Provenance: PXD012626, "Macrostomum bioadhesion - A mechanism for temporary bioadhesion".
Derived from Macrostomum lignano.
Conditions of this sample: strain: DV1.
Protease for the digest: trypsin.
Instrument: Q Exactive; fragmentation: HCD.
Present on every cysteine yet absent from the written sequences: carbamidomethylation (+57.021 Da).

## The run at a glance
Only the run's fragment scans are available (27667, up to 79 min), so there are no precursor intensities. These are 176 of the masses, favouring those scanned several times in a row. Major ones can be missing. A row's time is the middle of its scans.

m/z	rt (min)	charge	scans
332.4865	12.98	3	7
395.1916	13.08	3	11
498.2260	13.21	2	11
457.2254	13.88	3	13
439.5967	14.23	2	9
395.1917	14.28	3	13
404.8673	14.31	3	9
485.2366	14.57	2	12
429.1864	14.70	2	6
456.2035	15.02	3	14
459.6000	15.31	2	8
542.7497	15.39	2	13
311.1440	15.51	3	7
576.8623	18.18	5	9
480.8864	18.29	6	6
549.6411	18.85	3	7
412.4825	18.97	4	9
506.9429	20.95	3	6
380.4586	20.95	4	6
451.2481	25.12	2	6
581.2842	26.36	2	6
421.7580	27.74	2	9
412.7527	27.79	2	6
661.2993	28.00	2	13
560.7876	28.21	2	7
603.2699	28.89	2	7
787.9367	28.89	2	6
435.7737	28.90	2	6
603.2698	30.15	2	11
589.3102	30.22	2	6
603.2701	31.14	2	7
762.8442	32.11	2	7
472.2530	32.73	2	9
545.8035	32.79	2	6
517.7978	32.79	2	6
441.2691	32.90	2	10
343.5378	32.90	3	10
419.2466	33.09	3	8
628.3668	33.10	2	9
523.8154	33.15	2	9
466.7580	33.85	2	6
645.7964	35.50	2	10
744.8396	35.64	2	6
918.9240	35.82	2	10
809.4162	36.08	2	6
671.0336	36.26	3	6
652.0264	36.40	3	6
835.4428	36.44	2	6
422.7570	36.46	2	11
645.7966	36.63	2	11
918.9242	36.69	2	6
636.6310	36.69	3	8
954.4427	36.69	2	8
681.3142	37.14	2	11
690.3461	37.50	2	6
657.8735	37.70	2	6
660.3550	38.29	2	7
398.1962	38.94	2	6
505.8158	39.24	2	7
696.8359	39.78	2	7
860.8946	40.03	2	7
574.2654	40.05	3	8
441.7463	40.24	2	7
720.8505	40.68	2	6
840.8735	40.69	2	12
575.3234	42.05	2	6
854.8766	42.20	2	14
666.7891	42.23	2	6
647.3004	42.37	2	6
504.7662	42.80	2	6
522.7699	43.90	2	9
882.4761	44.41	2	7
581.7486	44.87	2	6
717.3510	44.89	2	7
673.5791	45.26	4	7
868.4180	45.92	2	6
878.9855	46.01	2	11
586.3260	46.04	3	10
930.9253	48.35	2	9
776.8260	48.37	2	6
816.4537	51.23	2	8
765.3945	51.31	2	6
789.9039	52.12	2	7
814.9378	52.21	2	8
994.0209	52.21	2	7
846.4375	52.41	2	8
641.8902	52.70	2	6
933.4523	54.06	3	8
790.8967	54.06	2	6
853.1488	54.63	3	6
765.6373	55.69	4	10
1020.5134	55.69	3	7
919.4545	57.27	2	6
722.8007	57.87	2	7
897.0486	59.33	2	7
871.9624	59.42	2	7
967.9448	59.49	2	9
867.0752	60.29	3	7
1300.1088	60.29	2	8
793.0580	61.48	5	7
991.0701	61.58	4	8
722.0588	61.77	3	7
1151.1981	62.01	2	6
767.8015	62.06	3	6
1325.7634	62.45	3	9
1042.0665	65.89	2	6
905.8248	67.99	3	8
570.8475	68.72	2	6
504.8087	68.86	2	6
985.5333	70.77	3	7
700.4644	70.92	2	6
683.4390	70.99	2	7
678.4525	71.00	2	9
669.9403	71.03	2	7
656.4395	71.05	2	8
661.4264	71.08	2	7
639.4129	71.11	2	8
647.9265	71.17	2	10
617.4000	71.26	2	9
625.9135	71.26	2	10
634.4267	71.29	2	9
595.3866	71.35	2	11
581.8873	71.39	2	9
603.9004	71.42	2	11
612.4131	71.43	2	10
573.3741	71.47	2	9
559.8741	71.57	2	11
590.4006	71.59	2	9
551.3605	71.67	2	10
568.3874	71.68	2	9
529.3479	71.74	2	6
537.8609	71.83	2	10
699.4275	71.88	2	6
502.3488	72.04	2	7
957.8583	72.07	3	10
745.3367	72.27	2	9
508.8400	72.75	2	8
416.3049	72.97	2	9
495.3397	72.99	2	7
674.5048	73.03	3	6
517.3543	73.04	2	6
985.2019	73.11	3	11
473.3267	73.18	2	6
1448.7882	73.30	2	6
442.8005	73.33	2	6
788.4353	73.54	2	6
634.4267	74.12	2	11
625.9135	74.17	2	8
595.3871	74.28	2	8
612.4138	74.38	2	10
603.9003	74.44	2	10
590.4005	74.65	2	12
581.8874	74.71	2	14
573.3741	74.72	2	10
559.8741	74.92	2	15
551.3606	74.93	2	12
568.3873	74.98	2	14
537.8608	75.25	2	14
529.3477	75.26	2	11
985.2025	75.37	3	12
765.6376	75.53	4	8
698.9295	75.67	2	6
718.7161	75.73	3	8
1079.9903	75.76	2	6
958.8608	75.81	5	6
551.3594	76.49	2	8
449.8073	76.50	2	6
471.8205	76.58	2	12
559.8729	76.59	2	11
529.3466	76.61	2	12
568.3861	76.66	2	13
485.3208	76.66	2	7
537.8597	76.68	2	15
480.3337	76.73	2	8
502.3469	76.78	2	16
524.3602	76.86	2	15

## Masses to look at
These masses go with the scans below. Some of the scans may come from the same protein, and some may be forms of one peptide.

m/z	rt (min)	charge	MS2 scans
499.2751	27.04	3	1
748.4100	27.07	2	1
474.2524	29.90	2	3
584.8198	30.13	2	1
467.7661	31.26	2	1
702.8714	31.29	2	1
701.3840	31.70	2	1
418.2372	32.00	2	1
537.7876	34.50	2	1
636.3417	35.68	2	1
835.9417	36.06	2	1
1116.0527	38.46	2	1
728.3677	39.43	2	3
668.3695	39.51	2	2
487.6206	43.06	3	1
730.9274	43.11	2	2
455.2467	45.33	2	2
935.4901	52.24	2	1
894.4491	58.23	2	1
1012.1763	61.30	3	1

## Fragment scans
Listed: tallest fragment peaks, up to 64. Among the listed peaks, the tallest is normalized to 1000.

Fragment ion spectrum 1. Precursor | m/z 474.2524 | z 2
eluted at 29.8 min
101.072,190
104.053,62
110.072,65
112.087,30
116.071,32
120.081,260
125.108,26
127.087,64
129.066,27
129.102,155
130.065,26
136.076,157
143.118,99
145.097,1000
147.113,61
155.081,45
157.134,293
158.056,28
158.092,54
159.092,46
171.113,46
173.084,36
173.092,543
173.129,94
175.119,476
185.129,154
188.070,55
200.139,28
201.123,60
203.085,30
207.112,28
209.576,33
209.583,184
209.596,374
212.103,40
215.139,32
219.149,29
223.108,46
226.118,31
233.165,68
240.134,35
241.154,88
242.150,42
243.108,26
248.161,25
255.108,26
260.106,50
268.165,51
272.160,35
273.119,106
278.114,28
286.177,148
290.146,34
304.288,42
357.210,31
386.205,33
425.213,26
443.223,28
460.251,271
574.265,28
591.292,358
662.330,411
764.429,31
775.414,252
Peak annotations:
175.12 y1 +R
290.15 y2 +D
460.25 y4 +GI
591.29 y5 +M
662.33 y6 +A
775.41 y7 +L
173.09 b2 +TA
286.18 b3 +L
357.21 b4 +A
158.09 y1-NH3
273.12 y2-NH3
386.21 y3-NH3
443.22 y4-NH3
574.27 y5-NH3
155.08 b2-H2O
268.17 b3-H2O
145.10 a2
143.12 internal GI-CO
157.13 internal AL-CO
171.11 internal GI
185.13 internal AL
203.09 internal AM
260.11 internal AMG
104.05 immonium M
112.09 immonium R-NH3
Matches:
* TALAMGIDR (very high, 99%)
Protein: Electron transfer flavoprotein subunit beta (BOX15_Mlig000536g2, A0A267F3C7)

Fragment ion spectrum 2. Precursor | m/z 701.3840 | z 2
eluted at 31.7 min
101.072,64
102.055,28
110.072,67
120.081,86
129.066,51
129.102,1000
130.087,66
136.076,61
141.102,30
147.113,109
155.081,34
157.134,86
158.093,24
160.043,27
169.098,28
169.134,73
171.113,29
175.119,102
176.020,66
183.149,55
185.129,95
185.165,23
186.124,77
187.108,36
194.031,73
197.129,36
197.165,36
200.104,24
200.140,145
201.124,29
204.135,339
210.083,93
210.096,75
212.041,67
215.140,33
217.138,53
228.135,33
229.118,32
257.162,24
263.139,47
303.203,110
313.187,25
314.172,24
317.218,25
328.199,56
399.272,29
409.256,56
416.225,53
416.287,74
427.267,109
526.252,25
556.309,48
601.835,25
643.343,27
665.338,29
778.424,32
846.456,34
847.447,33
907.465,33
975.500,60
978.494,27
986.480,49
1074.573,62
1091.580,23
Peak annotations:
147.11 y1 +K
204.14 y2 +G
303.20 y3 +V
416.29 y4 +L
846.46 y8
975.50 y9 +E
1074.57 y10 +V
601.84 y11 2+ +K
129.07 b2 +AG
200.10 b3 +A
328.20 b4 +K
427.27 b5 +V
556.31 b6 +E
643.34 b7 +S
986.48 b10 +VED
129.10 y1-H2O
130.09 y1-NH3
186.12 y2-H2O
187.11 y2-NH3
409.26 b5-H2O
101.07 a2
399.27 a5
257.16 internal GAK
102.06 immonium E
Matches:
* AGAKVESVEDLVGK (very high, 99%)
Protein: Electron transfer flavoprotein subunit beta (BOX15_Mlig000536g2, A0A267F3C7)

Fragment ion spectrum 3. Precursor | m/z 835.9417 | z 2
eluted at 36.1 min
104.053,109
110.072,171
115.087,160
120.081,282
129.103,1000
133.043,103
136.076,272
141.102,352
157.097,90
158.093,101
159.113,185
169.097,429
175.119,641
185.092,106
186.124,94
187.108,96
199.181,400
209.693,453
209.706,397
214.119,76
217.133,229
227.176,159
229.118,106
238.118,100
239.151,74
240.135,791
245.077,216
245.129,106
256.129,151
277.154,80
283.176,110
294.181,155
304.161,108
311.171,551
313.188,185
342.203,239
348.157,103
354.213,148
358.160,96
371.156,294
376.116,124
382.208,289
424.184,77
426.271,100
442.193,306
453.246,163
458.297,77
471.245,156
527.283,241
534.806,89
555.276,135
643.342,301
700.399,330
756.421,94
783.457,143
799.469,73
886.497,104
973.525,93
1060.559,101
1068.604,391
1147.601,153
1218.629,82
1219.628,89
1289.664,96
Peak annotations:
175.12 y1 +R
700.40 y6
799.47 y7 +V
886.50 y8 +S
973.53 y9 +S
1060.56 y10 +S
1147.60 y11 +S
1218.63 y12 +A
1289.66 y13 +A
240.14 b3 +AAP
311.17 b4 +A
382.21 b5 +A
453.25 b6 +A
158.09 y1-NH3
115.09 a2
283.18 a4
354.21 a5
214.12 internal AAA
1219.63 y12 isotope
Matches:
* AAPAAAASSSSVPSLLDR (very high, 98%)
Protein: Nuclear pore complex protein Nup153 (A0A1I8GUE6)
Probable co-eluting peptide: LIDEMPSKIPIEER, 2+, precursor 835.44. Ions: b2 227.18, y2 304.16, b3 342.20, b4 471.25, y5 643.34, y6 756.42, y9 1068.60

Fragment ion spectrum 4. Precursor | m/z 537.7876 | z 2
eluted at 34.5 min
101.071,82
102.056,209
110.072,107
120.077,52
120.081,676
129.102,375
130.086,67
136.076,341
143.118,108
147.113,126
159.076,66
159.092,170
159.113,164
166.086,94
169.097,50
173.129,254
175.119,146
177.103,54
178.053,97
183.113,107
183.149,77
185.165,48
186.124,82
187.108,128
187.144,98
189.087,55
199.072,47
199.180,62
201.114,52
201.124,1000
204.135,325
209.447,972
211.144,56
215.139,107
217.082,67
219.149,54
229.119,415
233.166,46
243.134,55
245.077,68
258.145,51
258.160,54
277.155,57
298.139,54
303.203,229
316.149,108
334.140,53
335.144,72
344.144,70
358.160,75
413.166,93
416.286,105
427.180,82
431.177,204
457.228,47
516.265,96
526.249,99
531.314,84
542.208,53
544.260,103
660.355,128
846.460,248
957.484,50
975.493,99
Compared with scan 2, this peptide measures about 327.19 Da lighter. Shared peaks include scan 2's y1, y2, y3, y4, y8 and y9. Shifted by that mass: scan 2's b6 to 229.12 (b2 here), b7 to 316.15 (b3 here).
Peak annotations:
147.11 y1 +K
204.14 y2 +G
303.20 y3 +V
416.29 y4 +L
531.31 y5 +D
660.36 y6 +E
846.46 y8 +SV
975.49 y9 +E
229.12 b2 +VE
316.15 b3 +S
544.26 b5 +VE
129.10 y1-H2O
130.09 y1-NH3
186.12 y2-H2O
187.11 y2-NH3
957.48 y9-H2O
298.14 b3-H2O
526.25 b5-H2O
201.12 a2
516.27 a5
344.14 internal VED
358.16 internal EDL
431.18 internal SVED
457.23 internal VEDL
102.06 immonium E
Matches:
* VESVEDLVGK (very high, 99%)
Protein: Electron transfer flavoprotein subunit beta (BOX15_Mlig000536g2, A0A267F3C7)

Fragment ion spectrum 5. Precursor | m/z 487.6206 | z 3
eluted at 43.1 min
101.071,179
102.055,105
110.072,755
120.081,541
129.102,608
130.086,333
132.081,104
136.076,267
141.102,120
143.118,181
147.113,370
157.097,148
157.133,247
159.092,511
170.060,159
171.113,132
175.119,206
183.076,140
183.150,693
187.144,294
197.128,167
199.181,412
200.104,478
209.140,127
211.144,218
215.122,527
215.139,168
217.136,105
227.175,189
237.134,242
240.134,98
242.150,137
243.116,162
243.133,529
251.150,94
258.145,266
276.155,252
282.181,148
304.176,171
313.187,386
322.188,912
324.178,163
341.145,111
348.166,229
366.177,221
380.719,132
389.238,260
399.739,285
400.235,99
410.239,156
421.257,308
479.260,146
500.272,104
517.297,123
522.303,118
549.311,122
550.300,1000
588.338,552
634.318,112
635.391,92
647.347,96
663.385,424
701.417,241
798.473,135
Peak annotations:
147.11 y1 +K
276.16 y2 +E
389.24 y3 +L
517.30 y4 +Q
588.34 y5 +A
701.42 y6 +L
798.47 y7 +P
399.74 y7 2+
322.19 b3 +AIH
421.26 b4 +V
550.30 b5 +E
663.39 b6 +I
380.72 b7 2+ +P
129.10 y1-H2O
130.09 y1-NH3
258.15 y2-H2O
500.27 y4-NH3
304.18 b3-H2O
157.13 a2
522.30 a5
635.39 a6
183.15 internal IP-CO
200.10 internal AQ
209.14 internal HV-CO
211.14 internal IP
215.14 internal EI-CO
237.13 internal HV
242.15 internal QL
243.13 internal EI
251.15 internal IH
282.18 internal PLA
313.19 internal LAQ
348.17 internal HVE-H2O
366.18 internal HVE
410.24 internal PLAQ
479.26 internal IHVE
101.07 immonium Q
102.06 immonium E
110.07 immonium H
Matches:
* AIHVEIPLAQLEK (very high, 99%)
Protein: Electron transfer flavoprotein subunit beta (BOX15_Mlig000536g2, A0A267F3C7)

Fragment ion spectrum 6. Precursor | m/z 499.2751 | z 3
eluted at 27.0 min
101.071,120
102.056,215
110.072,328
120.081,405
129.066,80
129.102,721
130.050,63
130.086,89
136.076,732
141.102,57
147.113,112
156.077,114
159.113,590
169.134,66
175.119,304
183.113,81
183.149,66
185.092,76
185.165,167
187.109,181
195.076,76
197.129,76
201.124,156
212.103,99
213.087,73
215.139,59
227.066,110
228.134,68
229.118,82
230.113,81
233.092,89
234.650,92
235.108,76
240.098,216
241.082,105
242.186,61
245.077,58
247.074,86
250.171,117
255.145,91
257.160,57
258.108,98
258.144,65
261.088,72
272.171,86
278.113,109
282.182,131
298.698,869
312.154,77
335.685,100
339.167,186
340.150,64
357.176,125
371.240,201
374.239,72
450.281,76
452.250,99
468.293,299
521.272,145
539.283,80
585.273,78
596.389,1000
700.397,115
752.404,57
Peak annotations:
147.11 y1 +K
250.17 y4 2+ +PVR
596.39 y5 +P
298.70 y5 2+
258.11 b2 +QE
357.18 b3 +V
129.10 y1-H2O
130.09 y1-NH3
240.10 b2-H2O
241.08 b2-NH3
339.17 b3-H2O
340.15 b3-NH3
452.25 b4-H2O
539.28 b5-H2O
101.07 a1
230.11 a2
450.28 internal PPVR
102.06 immonium E
Matches:
* QEVISVEDPPVRK (high, 90%)
Protein: Electron transfer flavoprotein subunit beta (BOX15_Mlig000536g2, A0A267F3C7)

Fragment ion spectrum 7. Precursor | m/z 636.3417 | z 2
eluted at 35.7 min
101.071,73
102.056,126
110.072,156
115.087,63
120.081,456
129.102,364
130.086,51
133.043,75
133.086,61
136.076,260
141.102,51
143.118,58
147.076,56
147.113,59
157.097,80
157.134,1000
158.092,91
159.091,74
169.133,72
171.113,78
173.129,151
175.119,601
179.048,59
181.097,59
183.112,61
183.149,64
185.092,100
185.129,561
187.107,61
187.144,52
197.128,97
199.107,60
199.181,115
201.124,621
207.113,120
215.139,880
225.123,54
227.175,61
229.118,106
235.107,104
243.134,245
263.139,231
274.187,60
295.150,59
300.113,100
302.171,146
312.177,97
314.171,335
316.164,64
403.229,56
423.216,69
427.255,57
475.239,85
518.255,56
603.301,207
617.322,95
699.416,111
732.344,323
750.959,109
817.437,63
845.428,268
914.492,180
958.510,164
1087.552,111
Peak annotations:
175.12 y1 +R
312.18 y2 +H
475.24 y3 +Y
603.30 y4 +Q
732.34 y5 +E
845.43 y6 +L
423.22 y6 2+
958.51 y7 +L
1087.55 y8 +E
185.13 b2 +AL
314.17 b3 +E
427.26 b4 +L
158.09 y1-NH3
295.15 y2-NH3
157.13 a2
199.18 internal LL-CO
215.14 internal LE-CO
225.12 internal LE-H2O
227.18 internal LL
243.13 internal LE
101.07 immonium Q
102.06 immonium E
110.07 immonium H
136.08 immonium Y
Matches:
* ALELLEQYHR (very high, 99%)
Protein: PDZ domain-containing protein (A0A1I8HZ00)

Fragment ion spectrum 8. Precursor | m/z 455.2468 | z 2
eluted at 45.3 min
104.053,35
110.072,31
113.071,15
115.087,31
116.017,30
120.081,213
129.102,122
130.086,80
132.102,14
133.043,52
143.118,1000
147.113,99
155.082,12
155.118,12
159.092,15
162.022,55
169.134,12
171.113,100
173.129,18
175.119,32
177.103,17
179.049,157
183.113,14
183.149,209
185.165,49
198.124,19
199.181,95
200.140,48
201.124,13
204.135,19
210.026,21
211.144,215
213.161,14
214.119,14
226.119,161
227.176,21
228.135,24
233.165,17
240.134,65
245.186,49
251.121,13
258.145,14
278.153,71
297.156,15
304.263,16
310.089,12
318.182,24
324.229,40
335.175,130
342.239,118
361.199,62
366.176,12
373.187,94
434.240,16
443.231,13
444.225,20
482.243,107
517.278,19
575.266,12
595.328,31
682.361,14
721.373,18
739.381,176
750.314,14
Peak annotations:
147.11 y1 +K
278.15 y2 +M
335.18 y3 +G
482.24 y4 +F
595.33 y5 +L
682.36 y6 +S
739.38 y7 +G
171.11 b2 +GI
228.14 b3 +G
129.10 y1-H2O
130.09 y1-NH3
721.37 y7-H2O
297.16 b4-H2O
143.12 a2
200.14 a3
173.13 internal SL-CO
183.11 internal SL-H2O
201.12 internal SL
240.13 internal IGS-H2O
258.15 internal IGS
318.18 internal LFG
104.05 immonium M
120.08 immonium F
Matches:
* GIGSLFGMK (very high, 99%)
Protein: PDZ domain-containing protein (A0A1I8HZ00)

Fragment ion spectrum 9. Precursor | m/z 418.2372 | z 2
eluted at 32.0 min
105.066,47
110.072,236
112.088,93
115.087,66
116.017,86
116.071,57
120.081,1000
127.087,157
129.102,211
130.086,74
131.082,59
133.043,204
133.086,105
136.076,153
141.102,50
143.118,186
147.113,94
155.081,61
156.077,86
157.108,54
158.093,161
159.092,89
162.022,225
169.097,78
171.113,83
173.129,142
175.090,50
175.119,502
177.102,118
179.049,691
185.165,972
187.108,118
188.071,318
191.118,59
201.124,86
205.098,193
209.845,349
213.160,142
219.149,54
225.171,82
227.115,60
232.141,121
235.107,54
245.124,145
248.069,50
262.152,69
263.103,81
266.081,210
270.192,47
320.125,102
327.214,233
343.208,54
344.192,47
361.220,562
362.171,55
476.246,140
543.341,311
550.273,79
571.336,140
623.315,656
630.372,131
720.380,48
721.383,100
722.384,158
Peak annotations:
175.12 y1 +R
262.15 y2 +S
361.22 y3 +V
476.25 y4 +D
623.32 y5 +F
722.38 y6 +V
213.16 b2 +IV
157.11 y1-H2O
158.09 y1-NH3
245.12 y2-NH3
343.21 y3-H2O
344.19 y3-NH3
185.17 a2
169.10 internal VS-H2O
187.11 internal VS
235.11 internal FD-CO
263.10 internal FD
362.17 internal VFD
112.09 immonium R-NH3
120.08 immonium F
Matches:
* IVFDVSR (very high, 99%)
Protein: RING-type domain-containing protein (A0A1I8HXT0)

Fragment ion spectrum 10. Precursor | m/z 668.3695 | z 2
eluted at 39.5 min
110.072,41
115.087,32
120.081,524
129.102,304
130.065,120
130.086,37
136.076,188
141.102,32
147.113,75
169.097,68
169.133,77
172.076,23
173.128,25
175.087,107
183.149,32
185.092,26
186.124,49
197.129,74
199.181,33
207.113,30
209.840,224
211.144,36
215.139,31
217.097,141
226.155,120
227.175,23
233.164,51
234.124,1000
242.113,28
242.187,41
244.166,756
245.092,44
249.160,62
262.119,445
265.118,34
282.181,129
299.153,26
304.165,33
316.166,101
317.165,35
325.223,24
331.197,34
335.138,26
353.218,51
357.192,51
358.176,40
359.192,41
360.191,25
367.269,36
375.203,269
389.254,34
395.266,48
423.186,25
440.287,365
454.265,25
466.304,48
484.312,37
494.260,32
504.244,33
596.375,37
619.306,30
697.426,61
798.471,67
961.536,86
Peak annotations:
147.11 y1 +K
244.17 y2 +P
440.29 y4 +PV
596.38 y6 +GV
697.43 y7 +T
798.47 y8 +T
961.54 y9 +Y
262.12 b2 +NF
375.20 b3 +I
129.10 y1-H2O
130.09 y1-NH3
226.16 y2-H2O
325.22 y3-H2O
245.09 b2-NH3
357.19 b3-H2O
358.18 b3-NH3
234.12 a2
169.13 internal VP-CO
197.13 internal VP
265.12 internal YT
353.22 internal GVPV
359.19 internal TTGV
423.19 internal YTTG
120.08 immonium F
136.08 immonium Y
Matches:
* NFIYTTGVPVPK (very high, 99%)
Protein: WSC domain-containing protein (BOX15_Mlig006775g1, A0A267GSF2)

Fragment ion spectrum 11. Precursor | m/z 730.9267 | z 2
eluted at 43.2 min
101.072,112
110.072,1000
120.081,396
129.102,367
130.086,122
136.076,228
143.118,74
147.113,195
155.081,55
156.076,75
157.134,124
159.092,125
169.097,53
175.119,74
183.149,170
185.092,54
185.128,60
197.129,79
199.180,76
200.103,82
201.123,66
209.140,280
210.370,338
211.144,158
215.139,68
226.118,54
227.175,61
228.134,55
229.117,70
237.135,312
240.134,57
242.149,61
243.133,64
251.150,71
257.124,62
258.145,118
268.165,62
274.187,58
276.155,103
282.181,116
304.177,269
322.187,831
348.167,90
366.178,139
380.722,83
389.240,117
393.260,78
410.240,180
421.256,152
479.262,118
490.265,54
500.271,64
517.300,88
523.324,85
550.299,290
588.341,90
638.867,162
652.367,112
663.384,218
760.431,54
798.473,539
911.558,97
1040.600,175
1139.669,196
Same neutral mass as scan 5, at another charge and at about the same time. The peaks in common include scan 5's b6, b7 2+, y1, y2, y3, y4, y5 and y7.
Peak annotations:
147.11 y1 +K
276.16 y2 +E
389.24 y3 +L
517.30 y4 +Q
588.34 y5 +A
798.47 y7 +PL
911.56 y8 +I
1040.60 y9 +E
1139.67 y10 +V
638.87 y11 2+ +H
185.13 b2 +AI
322.19 b3 +H
421.26 b4 +V
550.30 b5 +E
663.38 b6 +I
760.43 b7 +P
380.72 b7 2+
129.10 y1-H2O
130.09 y1-NH3
258.15 y2-H2O
500.27 y4-NH3
304.18 b3-H2O
157.13 a2
393.26 a4
183.15 internal IP-CO
200.10 internal AQ
201.12 internal VE-CO
209.14 internal HV-CO
211.14 internal IP
215.14 internal EI-CO
229.12 internal VE
237.14 internal HV
242.15 internal QL
243.13 internal EI
251.15 internal IH
282.18 internal PLA
348.17 internal HVE-H2O
366.18 internal HVE
410.24 internal PLAQ
479.26 internal IHVE
523.32 internal PLAQL
652.37 internal PLAQLE
101.07 immonium Q
110.07 immonium H
Matches:
* AIHVEIPLAQLEK (very high, 99%)
Protein: Electron transfer flavoprotein subunit beta (BOX15_Mlig000536g2, A0A267F3C7)

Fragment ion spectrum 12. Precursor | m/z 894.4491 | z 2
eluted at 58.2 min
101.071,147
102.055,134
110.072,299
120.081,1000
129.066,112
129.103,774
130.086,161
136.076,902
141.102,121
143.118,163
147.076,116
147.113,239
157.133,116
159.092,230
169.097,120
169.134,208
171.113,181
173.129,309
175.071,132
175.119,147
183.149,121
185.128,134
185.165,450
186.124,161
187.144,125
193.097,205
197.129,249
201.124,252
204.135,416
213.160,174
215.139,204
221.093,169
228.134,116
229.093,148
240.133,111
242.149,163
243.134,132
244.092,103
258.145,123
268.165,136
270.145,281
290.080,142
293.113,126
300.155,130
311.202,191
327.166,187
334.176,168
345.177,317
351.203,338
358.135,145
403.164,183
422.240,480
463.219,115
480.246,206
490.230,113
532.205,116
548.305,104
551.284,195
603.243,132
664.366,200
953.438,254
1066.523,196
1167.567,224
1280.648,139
Peak annotations:
147.11 y1 +K
204.14 y2 +G
351.20 y3 +F
422.24 y4 +A
551.28 y5 +E
664.37 y6 +L
953.44 y8 +CE
1066.52 y9 +I
1167.57 y10 +T
1280.65 y11 +L
175.07 b2 +SS
345.18 b4 +LG
129.10 y1-H2O
130.09 y1-NH3
186.12 y2-H2O
334.18 y3-NH3
270.15 b3-H2O
327.17 b4-H2O
490.23 b5-H2O
147.08 a2
143.12 internal LG-CO
171.11 internal LG
173.13 internal SL-CO
187.14 internal LT-CO
193.10 internal GY-CO
197.13 internal LT-H2O
201.12 internal SL
215.14 internal LT
221.09 internal GY
240.13 internal SLG-H2O
243.13 internal EL
258.15 internal SLG
290.08 internal CE
403.16 internal ICE
532.21 internal CELE
102.06 immonium E
120.08 immonium F
136.08 immonium Y
Matches:
* SSLGYLTICELEAFGK (very high, 99%)
Protein: Fucolectin tachylectin-4 pentraxin-1 domain-containing protein (BOX15_Mlig002920g1, A0A267E9Q8)

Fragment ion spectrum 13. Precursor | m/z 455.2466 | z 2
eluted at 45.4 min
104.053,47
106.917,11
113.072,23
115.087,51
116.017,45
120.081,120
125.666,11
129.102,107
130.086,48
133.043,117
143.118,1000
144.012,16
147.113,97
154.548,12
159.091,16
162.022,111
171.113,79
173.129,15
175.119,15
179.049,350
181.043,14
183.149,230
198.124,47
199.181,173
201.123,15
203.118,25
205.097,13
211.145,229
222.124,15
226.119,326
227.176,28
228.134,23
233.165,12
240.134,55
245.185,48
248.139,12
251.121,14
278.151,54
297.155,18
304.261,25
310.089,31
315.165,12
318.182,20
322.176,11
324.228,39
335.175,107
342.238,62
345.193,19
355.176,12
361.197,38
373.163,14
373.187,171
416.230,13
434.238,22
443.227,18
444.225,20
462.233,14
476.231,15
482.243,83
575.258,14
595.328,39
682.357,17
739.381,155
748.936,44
The same precursor as scan 8 and at about the same time. Shared peaks include scan 8's b3, y1, y2, y3, y4, y5, y6 and y7.
Peak annotations:
147.11 y1 +K
278.15 y2 +M
335.18 y3 +G
482.24 y4 +F
595.33 y5 +L
682.36 y6 +S
739.38 y7 +G
171.11 b2 +GI
228.13 b3 +G
315.17 b4 +S
129.10 y1-H2O
130.09 y1-NH3
297.16 b4-H2O
143.12 a2
173.13 internal SL-CO
201.12 internal SL
205.10 internal FG
318.18 internal LFG
104.05 immonium M
120.08 immonium F
Matches:
* GIGSLFGMK (very high, 99%)
Protein: PDZ domain-containing protein (A0A1I8HZ00)

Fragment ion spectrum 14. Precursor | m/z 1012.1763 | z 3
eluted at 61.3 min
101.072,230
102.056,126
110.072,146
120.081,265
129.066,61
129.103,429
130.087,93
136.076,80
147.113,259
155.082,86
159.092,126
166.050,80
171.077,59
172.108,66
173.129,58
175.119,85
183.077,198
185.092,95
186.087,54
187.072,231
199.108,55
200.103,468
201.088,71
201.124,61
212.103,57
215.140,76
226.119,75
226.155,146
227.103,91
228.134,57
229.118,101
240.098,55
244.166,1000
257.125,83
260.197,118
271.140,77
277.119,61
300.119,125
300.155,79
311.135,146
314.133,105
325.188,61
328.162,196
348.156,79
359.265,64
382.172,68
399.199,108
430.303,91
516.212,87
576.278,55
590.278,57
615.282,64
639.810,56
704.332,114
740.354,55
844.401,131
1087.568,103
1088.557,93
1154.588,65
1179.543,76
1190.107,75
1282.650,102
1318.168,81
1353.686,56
Peak annotations:
147.11 y1 +K
244.17 y2 +P
1087.57 y9
185.09 b2 +SP
314.13 b3 +E
516.21 b5 +MA
615.28 b6 +V
1179.54 b12
590.28 b12 2+
639.81 b13 2+ +V
704.33 b14 2+ +E
129.10 y1-H2O
130.09 y1-NH3
226.16 y2-H2O
300.16 internal EGL
101.07 immonium Q
102.06 immonium E
110.07 immonium H
120.08 immonium F
Matches:
* SPEMAVAHGEGLVEALLNQPTHFFVDPK as its M+1 isotope (high, 90%)
Protein: RING-type domain-containing protein (A0A1I8HXT0)

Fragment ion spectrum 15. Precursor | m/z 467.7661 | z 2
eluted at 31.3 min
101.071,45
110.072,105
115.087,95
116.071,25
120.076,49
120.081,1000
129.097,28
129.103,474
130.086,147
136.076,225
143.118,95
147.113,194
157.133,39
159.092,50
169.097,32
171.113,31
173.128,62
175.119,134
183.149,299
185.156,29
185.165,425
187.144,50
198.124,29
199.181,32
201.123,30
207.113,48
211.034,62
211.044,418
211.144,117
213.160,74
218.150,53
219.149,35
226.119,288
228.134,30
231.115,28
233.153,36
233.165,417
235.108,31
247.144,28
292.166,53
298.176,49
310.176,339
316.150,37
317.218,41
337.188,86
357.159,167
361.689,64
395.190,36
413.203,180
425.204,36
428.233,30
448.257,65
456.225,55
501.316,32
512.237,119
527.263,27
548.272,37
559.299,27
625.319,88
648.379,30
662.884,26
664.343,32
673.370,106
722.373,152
Peak annotations:
147.11 y1 +K
310.18 y2 +Y
425.20 y3 +D
512.24 y4 +S
625.32 y5 +L
722.37 y6 +P
361.69 y6 2+
213.16 b2 +VL
129.10 y1-H2O
130.09 y1-NH3
292.17 y2-H2O
185.17 a2
298.18 internal PLS
316.15 internal LSD
413.20 internal PLSD
136.08 immonium Y
Matches:
* VLPLSDYK (very high, 99%)
Protein: RING-type domain-containing protein (A0A1I8HXT0)

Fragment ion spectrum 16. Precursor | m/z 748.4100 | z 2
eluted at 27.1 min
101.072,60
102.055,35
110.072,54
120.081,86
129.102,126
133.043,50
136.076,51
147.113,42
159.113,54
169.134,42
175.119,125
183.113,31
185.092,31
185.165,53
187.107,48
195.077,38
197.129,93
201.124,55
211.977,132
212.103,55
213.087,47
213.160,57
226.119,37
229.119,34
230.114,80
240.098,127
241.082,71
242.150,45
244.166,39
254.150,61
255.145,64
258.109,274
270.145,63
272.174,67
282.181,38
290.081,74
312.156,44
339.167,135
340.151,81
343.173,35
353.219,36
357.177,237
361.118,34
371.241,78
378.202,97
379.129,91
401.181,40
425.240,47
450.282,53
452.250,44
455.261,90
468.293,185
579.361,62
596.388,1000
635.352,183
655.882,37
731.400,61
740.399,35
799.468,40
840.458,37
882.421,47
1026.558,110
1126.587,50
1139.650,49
The same neutral mass as scan 6, at another charge and at about the same time. Recurring here: that scan's b2, b3, y1 and y5.
Peak annotations:
147.11 y1 +K
596.39 y5
840.46 y7 +ED
1026.56 y9 +SV
1139.65 y10 +I
258.11 b2 +QE
357.18 b3 +V
129.10 y1-H2O
579.36 y5-NH3
240.10 b2-H2O
241.08 b2-NH3
339.17 b3-H2O
340.15 b3-NH3
452.25 b4-H2O
882.42 b8-H2O
101.07 a1
230.11 a2
159.11 internal SV-CO
169.13 internal PV-CO
183.11 internal IS-H2O
185.09 internal DP-CO
185.17 internal VI-CO
187.11 internal SV
197.13 internal PV
201.12 internal IS
213.09 internal DP
213.16 internal VI
229.12 internal EV
450.28 internal PPVR
102.06 immonium E
Matches:
* QEVISVEDPPVRK (very high, 99%)
Protein: Electron transfer flavoprotein subunit beta (BOX15_Mlig000536g2, A0A267F3C7)

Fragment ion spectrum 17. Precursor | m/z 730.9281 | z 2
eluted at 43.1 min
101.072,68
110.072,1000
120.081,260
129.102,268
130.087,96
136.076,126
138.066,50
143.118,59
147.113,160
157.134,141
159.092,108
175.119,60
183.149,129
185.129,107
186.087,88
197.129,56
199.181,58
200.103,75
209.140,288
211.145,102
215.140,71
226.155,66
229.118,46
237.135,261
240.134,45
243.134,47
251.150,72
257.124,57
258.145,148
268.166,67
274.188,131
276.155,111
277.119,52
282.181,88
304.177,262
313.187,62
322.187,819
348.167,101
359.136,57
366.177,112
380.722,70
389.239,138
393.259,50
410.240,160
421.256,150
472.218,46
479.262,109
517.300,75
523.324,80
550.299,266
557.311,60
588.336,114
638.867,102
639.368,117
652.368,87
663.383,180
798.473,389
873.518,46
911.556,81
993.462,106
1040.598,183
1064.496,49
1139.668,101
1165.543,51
The same neutral mass as scan 5, at another charge and at about the same time. Shared peaks include scan 5's b6, b7 2+, y1, y2, y3, y4, y5 and y7.
Peak annotations:
147.11 y1 +K
276.16 y2 +E
389.24 y3 +L
517.30 y4 +Q
588.34 y5 +A
798.47 y7 +PL
911.56 y8 +I
1040.60 y9 +E
1139.67 y10 +V
638.87 y11 2+ +H
185.13 b2 +AI
322.19 b3 +H
421.26 b4 +V
550.30 b5 +E
663.38 b6 +I
380.72 b7 2+ +P
873.52 b8 +L
129.10 y1-H2O
130.09 y1-NH3
258.15 y2-H2O
304.18 b3-H2O
157.13 a2
393.26 a4
183.15 internal IP-CO
200.10 internal AQ
209.14 internal HV-CO
211.15 internal IP
215.14 internal EI-CO
229.12 internal VE
237.14 internal HV
243.13 internal EI
251.15 internal IH
282.18 internal PLA
313.19 internal LAQ
348.17 internal HVE-H2O
366.18 internal HVE
410.24 internal PLAQ
479.26 internal IHVE
523.32 internal PLAQL
652.37 internal PLAQLE
101.07 immonium Q
110.07 immonium H
639.37 y11 2+ isotope
Matches:
* AIHVEIPLAQLEK (very high, 99%)
Protein: Electron transfer flavoprotein subunit beta (BOX15_Mlig000536g2, A0A267F3C7)

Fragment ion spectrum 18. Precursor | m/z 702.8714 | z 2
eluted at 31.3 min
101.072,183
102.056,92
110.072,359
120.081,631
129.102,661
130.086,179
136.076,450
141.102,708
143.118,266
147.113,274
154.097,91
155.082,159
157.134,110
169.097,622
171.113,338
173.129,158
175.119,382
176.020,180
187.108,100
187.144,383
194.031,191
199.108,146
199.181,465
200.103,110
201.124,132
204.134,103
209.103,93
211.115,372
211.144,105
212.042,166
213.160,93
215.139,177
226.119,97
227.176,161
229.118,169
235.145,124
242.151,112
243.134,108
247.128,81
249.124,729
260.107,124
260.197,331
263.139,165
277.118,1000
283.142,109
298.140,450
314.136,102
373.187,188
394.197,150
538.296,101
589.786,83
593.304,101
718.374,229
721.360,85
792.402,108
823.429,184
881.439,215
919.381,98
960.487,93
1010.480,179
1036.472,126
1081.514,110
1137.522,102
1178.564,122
Peak annotations:
147.11 y1 +K
260.20 y2 +I
718.37 y8
881.44 y9 +Y
1010.48 y10 +E
1081.51 y11 +A
1178.56 y12 +P
589.79 y12 2+
227.18 b2 +IL
129.10 y1-H2O
130.09 y1-NH3
199.18 a2
102.06 immonium E
136.08 immonium Y
Matches:
* ILPAEYGGTGADIK (very high, 99%)
Protein: CRAL-TRIO domain-containing protein (BOX15_Mlig032930g1, A0A267DCI4)

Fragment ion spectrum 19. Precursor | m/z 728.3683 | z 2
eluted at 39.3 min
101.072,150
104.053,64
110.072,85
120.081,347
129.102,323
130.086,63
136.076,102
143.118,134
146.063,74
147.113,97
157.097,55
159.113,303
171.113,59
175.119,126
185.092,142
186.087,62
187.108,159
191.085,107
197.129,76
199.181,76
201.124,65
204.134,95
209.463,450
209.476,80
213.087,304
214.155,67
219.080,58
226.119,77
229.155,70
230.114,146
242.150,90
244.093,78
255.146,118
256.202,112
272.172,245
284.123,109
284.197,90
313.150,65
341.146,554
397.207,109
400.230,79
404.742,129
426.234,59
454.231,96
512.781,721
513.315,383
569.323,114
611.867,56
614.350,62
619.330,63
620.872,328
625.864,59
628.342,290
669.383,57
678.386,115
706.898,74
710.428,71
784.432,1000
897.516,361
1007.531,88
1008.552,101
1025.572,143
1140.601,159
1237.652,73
Peak annotations:
175.12 y1 +R
272.17 y2 +P
400.23 y3 +Q
513.32 y4 +L
628.34 y5 +D
784.43 y7 +GV
897.52 y8 +L
1025.57 y9 +Q
1140.60 y10 +D
1237.65 y11 +P
619.33 y11 2+
219.08 b2 +MS
255.15 y2-NH3
1008.55 y9-NH3
191.09 a2
341.15 internal PDQ
454.23 internal PDQL
101.07 immonium Q
104.05 immonium M
Matches:
* MSPDQLGVDLQPR (very high, 99%)
Protein: Electron transfer flavoprotein subunit beta (BOX15_Mlig000536g2, A0A267F3C7)

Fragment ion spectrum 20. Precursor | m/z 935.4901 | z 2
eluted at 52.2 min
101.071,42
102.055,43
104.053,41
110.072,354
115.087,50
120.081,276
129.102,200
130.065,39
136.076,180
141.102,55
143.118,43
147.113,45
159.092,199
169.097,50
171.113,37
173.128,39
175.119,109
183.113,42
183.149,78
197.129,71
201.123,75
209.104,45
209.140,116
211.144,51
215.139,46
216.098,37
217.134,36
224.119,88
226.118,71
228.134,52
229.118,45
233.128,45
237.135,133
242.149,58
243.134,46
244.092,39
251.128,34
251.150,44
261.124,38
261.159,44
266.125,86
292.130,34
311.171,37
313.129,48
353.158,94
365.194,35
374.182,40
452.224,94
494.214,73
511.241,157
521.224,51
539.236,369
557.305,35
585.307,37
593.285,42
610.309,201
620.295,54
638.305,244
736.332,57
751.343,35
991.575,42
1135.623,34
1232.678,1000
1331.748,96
Peak annotations:
175.12 y1 +R
991.58 y8
1135.62 y10 +GS
1232.68 y11 +P
1331.75 y12 +V
539.24 b5
638.31 b6 +V
313.13 b3-H2O
521.22 b5-H2O
620.30 b6-H2O
511.24 a5
610.31 a6
197.13 internal VP
209.10 internal AH
209.14 internal HV-CO
216.10 internal SGA
228.13 internal NL
237.14 internal HV
261.16 internal LF
266.13 internal GAH
353.16 internal SGAH
365.19 internal GAHV
557.31 internal PFVVN
585.31 internal PGSPFV
110.07 immonium H
120.08 immonium F
159.09 immonium W
Matches:
* WSGAHVPGSPFVVNLFR (high, 90%)
Protein: RING-type domain-containing protein (A0A1I8HXT0)

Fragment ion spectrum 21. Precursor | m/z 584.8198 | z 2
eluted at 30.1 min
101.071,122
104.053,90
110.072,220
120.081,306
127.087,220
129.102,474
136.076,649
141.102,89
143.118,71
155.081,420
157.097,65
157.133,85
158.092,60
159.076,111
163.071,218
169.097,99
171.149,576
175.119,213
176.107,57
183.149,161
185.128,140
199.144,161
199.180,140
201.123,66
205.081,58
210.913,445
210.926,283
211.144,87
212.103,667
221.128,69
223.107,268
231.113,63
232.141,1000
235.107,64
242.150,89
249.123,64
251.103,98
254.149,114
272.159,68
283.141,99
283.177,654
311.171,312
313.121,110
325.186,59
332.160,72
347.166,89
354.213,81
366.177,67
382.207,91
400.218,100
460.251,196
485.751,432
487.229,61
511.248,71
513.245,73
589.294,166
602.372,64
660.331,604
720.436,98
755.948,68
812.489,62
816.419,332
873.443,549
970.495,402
Peak annotations:
175.12 y1 +R
232.14 y2 +G
347.17 y3 +D
460.25 y4 +L
589.29 y5 +E
660.33 y6 +A
816.42 y8 +GV
873.44 y9 +G
970.50 y10 +P
485.75 y10 2+
199.14 b2 +VV
158.09 y1-NH3
171.15 a2
212.10 internal PGG
254.15 internal VPG
311.17 internal VPGG
382.21 internal PGGVA
511.25 internal PGGVAE
Matches:
* VVPGGVAELDGR (very high, 99%)
Protein: PDZ domain-containing protein (A0A1I8HZ00)

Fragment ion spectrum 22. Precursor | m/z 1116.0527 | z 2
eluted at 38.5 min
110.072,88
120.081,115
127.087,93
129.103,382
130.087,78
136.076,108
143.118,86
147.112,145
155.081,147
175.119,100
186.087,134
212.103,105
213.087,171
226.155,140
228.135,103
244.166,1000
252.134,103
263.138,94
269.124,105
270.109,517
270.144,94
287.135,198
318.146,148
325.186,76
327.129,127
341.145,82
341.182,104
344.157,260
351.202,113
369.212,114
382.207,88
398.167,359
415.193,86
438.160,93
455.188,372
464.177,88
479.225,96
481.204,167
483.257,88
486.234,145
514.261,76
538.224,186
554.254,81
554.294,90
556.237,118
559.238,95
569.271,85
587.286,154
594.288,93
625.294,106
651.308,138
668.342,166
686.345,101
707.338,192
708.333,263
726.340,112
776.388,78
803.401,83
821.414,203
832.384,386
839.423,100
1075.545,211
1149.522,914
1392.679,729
Peak annotations:
147.11 y1 +K
244.17 y2 +P
707.34 y6
1075.55 y10
1392.68 y13 +PGY
228.14 b3 +AVG
325.19 b4 +P
625.29 b7 +DGQ
726.34 b8 +T
839.42 b9 +I
129.10 y1-H2O
130.09 y1-NH3
226.16 y2-H2O
341.18 y3-H2O
479.23 b6-H2O
708.33 b8-H2O
821.41 b9-H2O
143.12 a2
252.13 internal PAT-H2O
269.12 internal GQT-H2O
270.11 internal GPD
270.14 internal PAT
287.14 internal GQT
318.15 internal PGY
327.13 internal GPDG
369.21 internal TIPG
398.17 internal PDGQ
464.18 internal NAYD
483.26 internal PATVN
486.23 internal PGYPA
554.29 internal PATVNA
587.29 internal PGYPAT
136.08 immonium Y
Matches:
* AVGPDGQTIPGYPATVNAYDPK (high, 90%)
Protein: RING-type domain-containing protein (A0A1I8HXT0)

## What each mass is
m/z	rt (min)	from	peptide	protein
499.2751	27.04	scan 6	QEVISVEDPPVRK	Electron transfer flavoprotein subunit beta (A0A267F3C7)
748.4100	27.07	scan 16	QEVISVEDPPVRK	Electron transfer flavoprotein subunit beta (A0A267F3C7)
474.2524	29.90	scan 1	TALAMGIDR	Electron transfer flavoprotein subunit beta (A0A267F3C7)
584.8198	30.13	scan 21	VVPGGVAELDGR	PDZ domain-containing protein (A0A1I8HZ00)
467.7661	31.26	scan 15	VLPLSDYK	RING-type domain-containing protein (A0A1I8HXT0)
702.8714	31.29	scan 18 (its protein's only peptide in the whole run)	ILPAEYGGTGADIK	CRAL-TRIO domain-containing protein (A0A267DCI4) (rests on one peptide)
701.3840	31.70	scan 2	AGAKVESVEDLVGK	Electron transfer flavoprotein subunit beta (A0A267F3C7)
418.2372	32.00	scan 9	IVFDVSR	RING-type domain-containing protein (A0A1I8HXT0)
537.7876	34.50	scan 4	VESVEDLVGK	Electron transfer flavoprotein subunit beta (A0A267F3C7)
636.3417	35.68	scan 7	ALELLEQYHR	PDZ domain-containing protein (A0A1I8HZ00)
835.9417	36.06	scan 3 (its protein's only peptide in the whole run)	AAPAAAASSSSVPSLLDR	Nuclear pore complex protein Nup153 (A0A1I8GUE6) (rests on one peptide)
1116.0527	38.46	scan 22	AVGPDGQTIPGYPATVNAYDPK	RING-type domain-containing protein (A0A1I8HXT0)
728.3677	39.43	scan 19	MSPDQLGVDLQPR	Electron transfer flavoprotein subunit beta (A0A267F3C7)
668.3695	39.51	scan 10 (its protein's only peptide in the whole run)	NFIYTTGVPVPK	WSC domain-containing protein (A0A267GSF2) (rests on one peptide)
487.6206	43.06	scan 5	AIHVEIPLAQLEK	Electron transfer flavoprotein subunit beta (A0A267F3C7)
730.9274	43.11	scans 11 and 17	AIHVEIPLAQLEK	Electron transfer flavoprotein subunit beta (A0A267F3C7)
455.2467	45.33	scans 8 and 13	GIGSLFGMK	PDZ domain-containing protein (A0A1I8HZ00)
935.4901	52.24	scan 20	WSGAHVPGSPFVVNLFR	RING-type domain-containing protein (A0A1I8HXT0)
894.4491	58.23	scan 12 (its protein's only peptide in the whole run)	SSLGYLTICELEAFGK	Fucolectin tachylectin-4 pentraxin-1 domain-containing protein (A0A267E9Q8) (rests on one peptide)
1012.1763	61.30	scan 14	SPEMAVAHGEGLVEALLNQPTHFFVDPK as its M+1 isotope	RING-type domain-containing protein (A0A1I8HXT0)

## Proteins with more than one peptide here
- Scans 1, 2, 4, 5, 6, 11, 16, 17 and 19: 6 peptides of Electron transfer flavoprotein subunit beta (BOX15_Mlig000536g2, A0A267F3C7). These scans cover residues 90-111 and 224-263 of its 271 residues.
- Scans 7, 8, 13 and 21: 3 peptides of PDZ domain-containing protein (A0A1I8HZ00). These scans cover residues 11-20, 157-168 and 397-405 of its 579 residues.
- Scans 9, 14, 15, 20 and 22: 5 peptides of RING-type domain-containing protein (A0A1I8HXT0). These scans cover residues 782-803, 1339-1346, 1601-1628, 1721-1727 and 2061-2077 of its 2541 residues.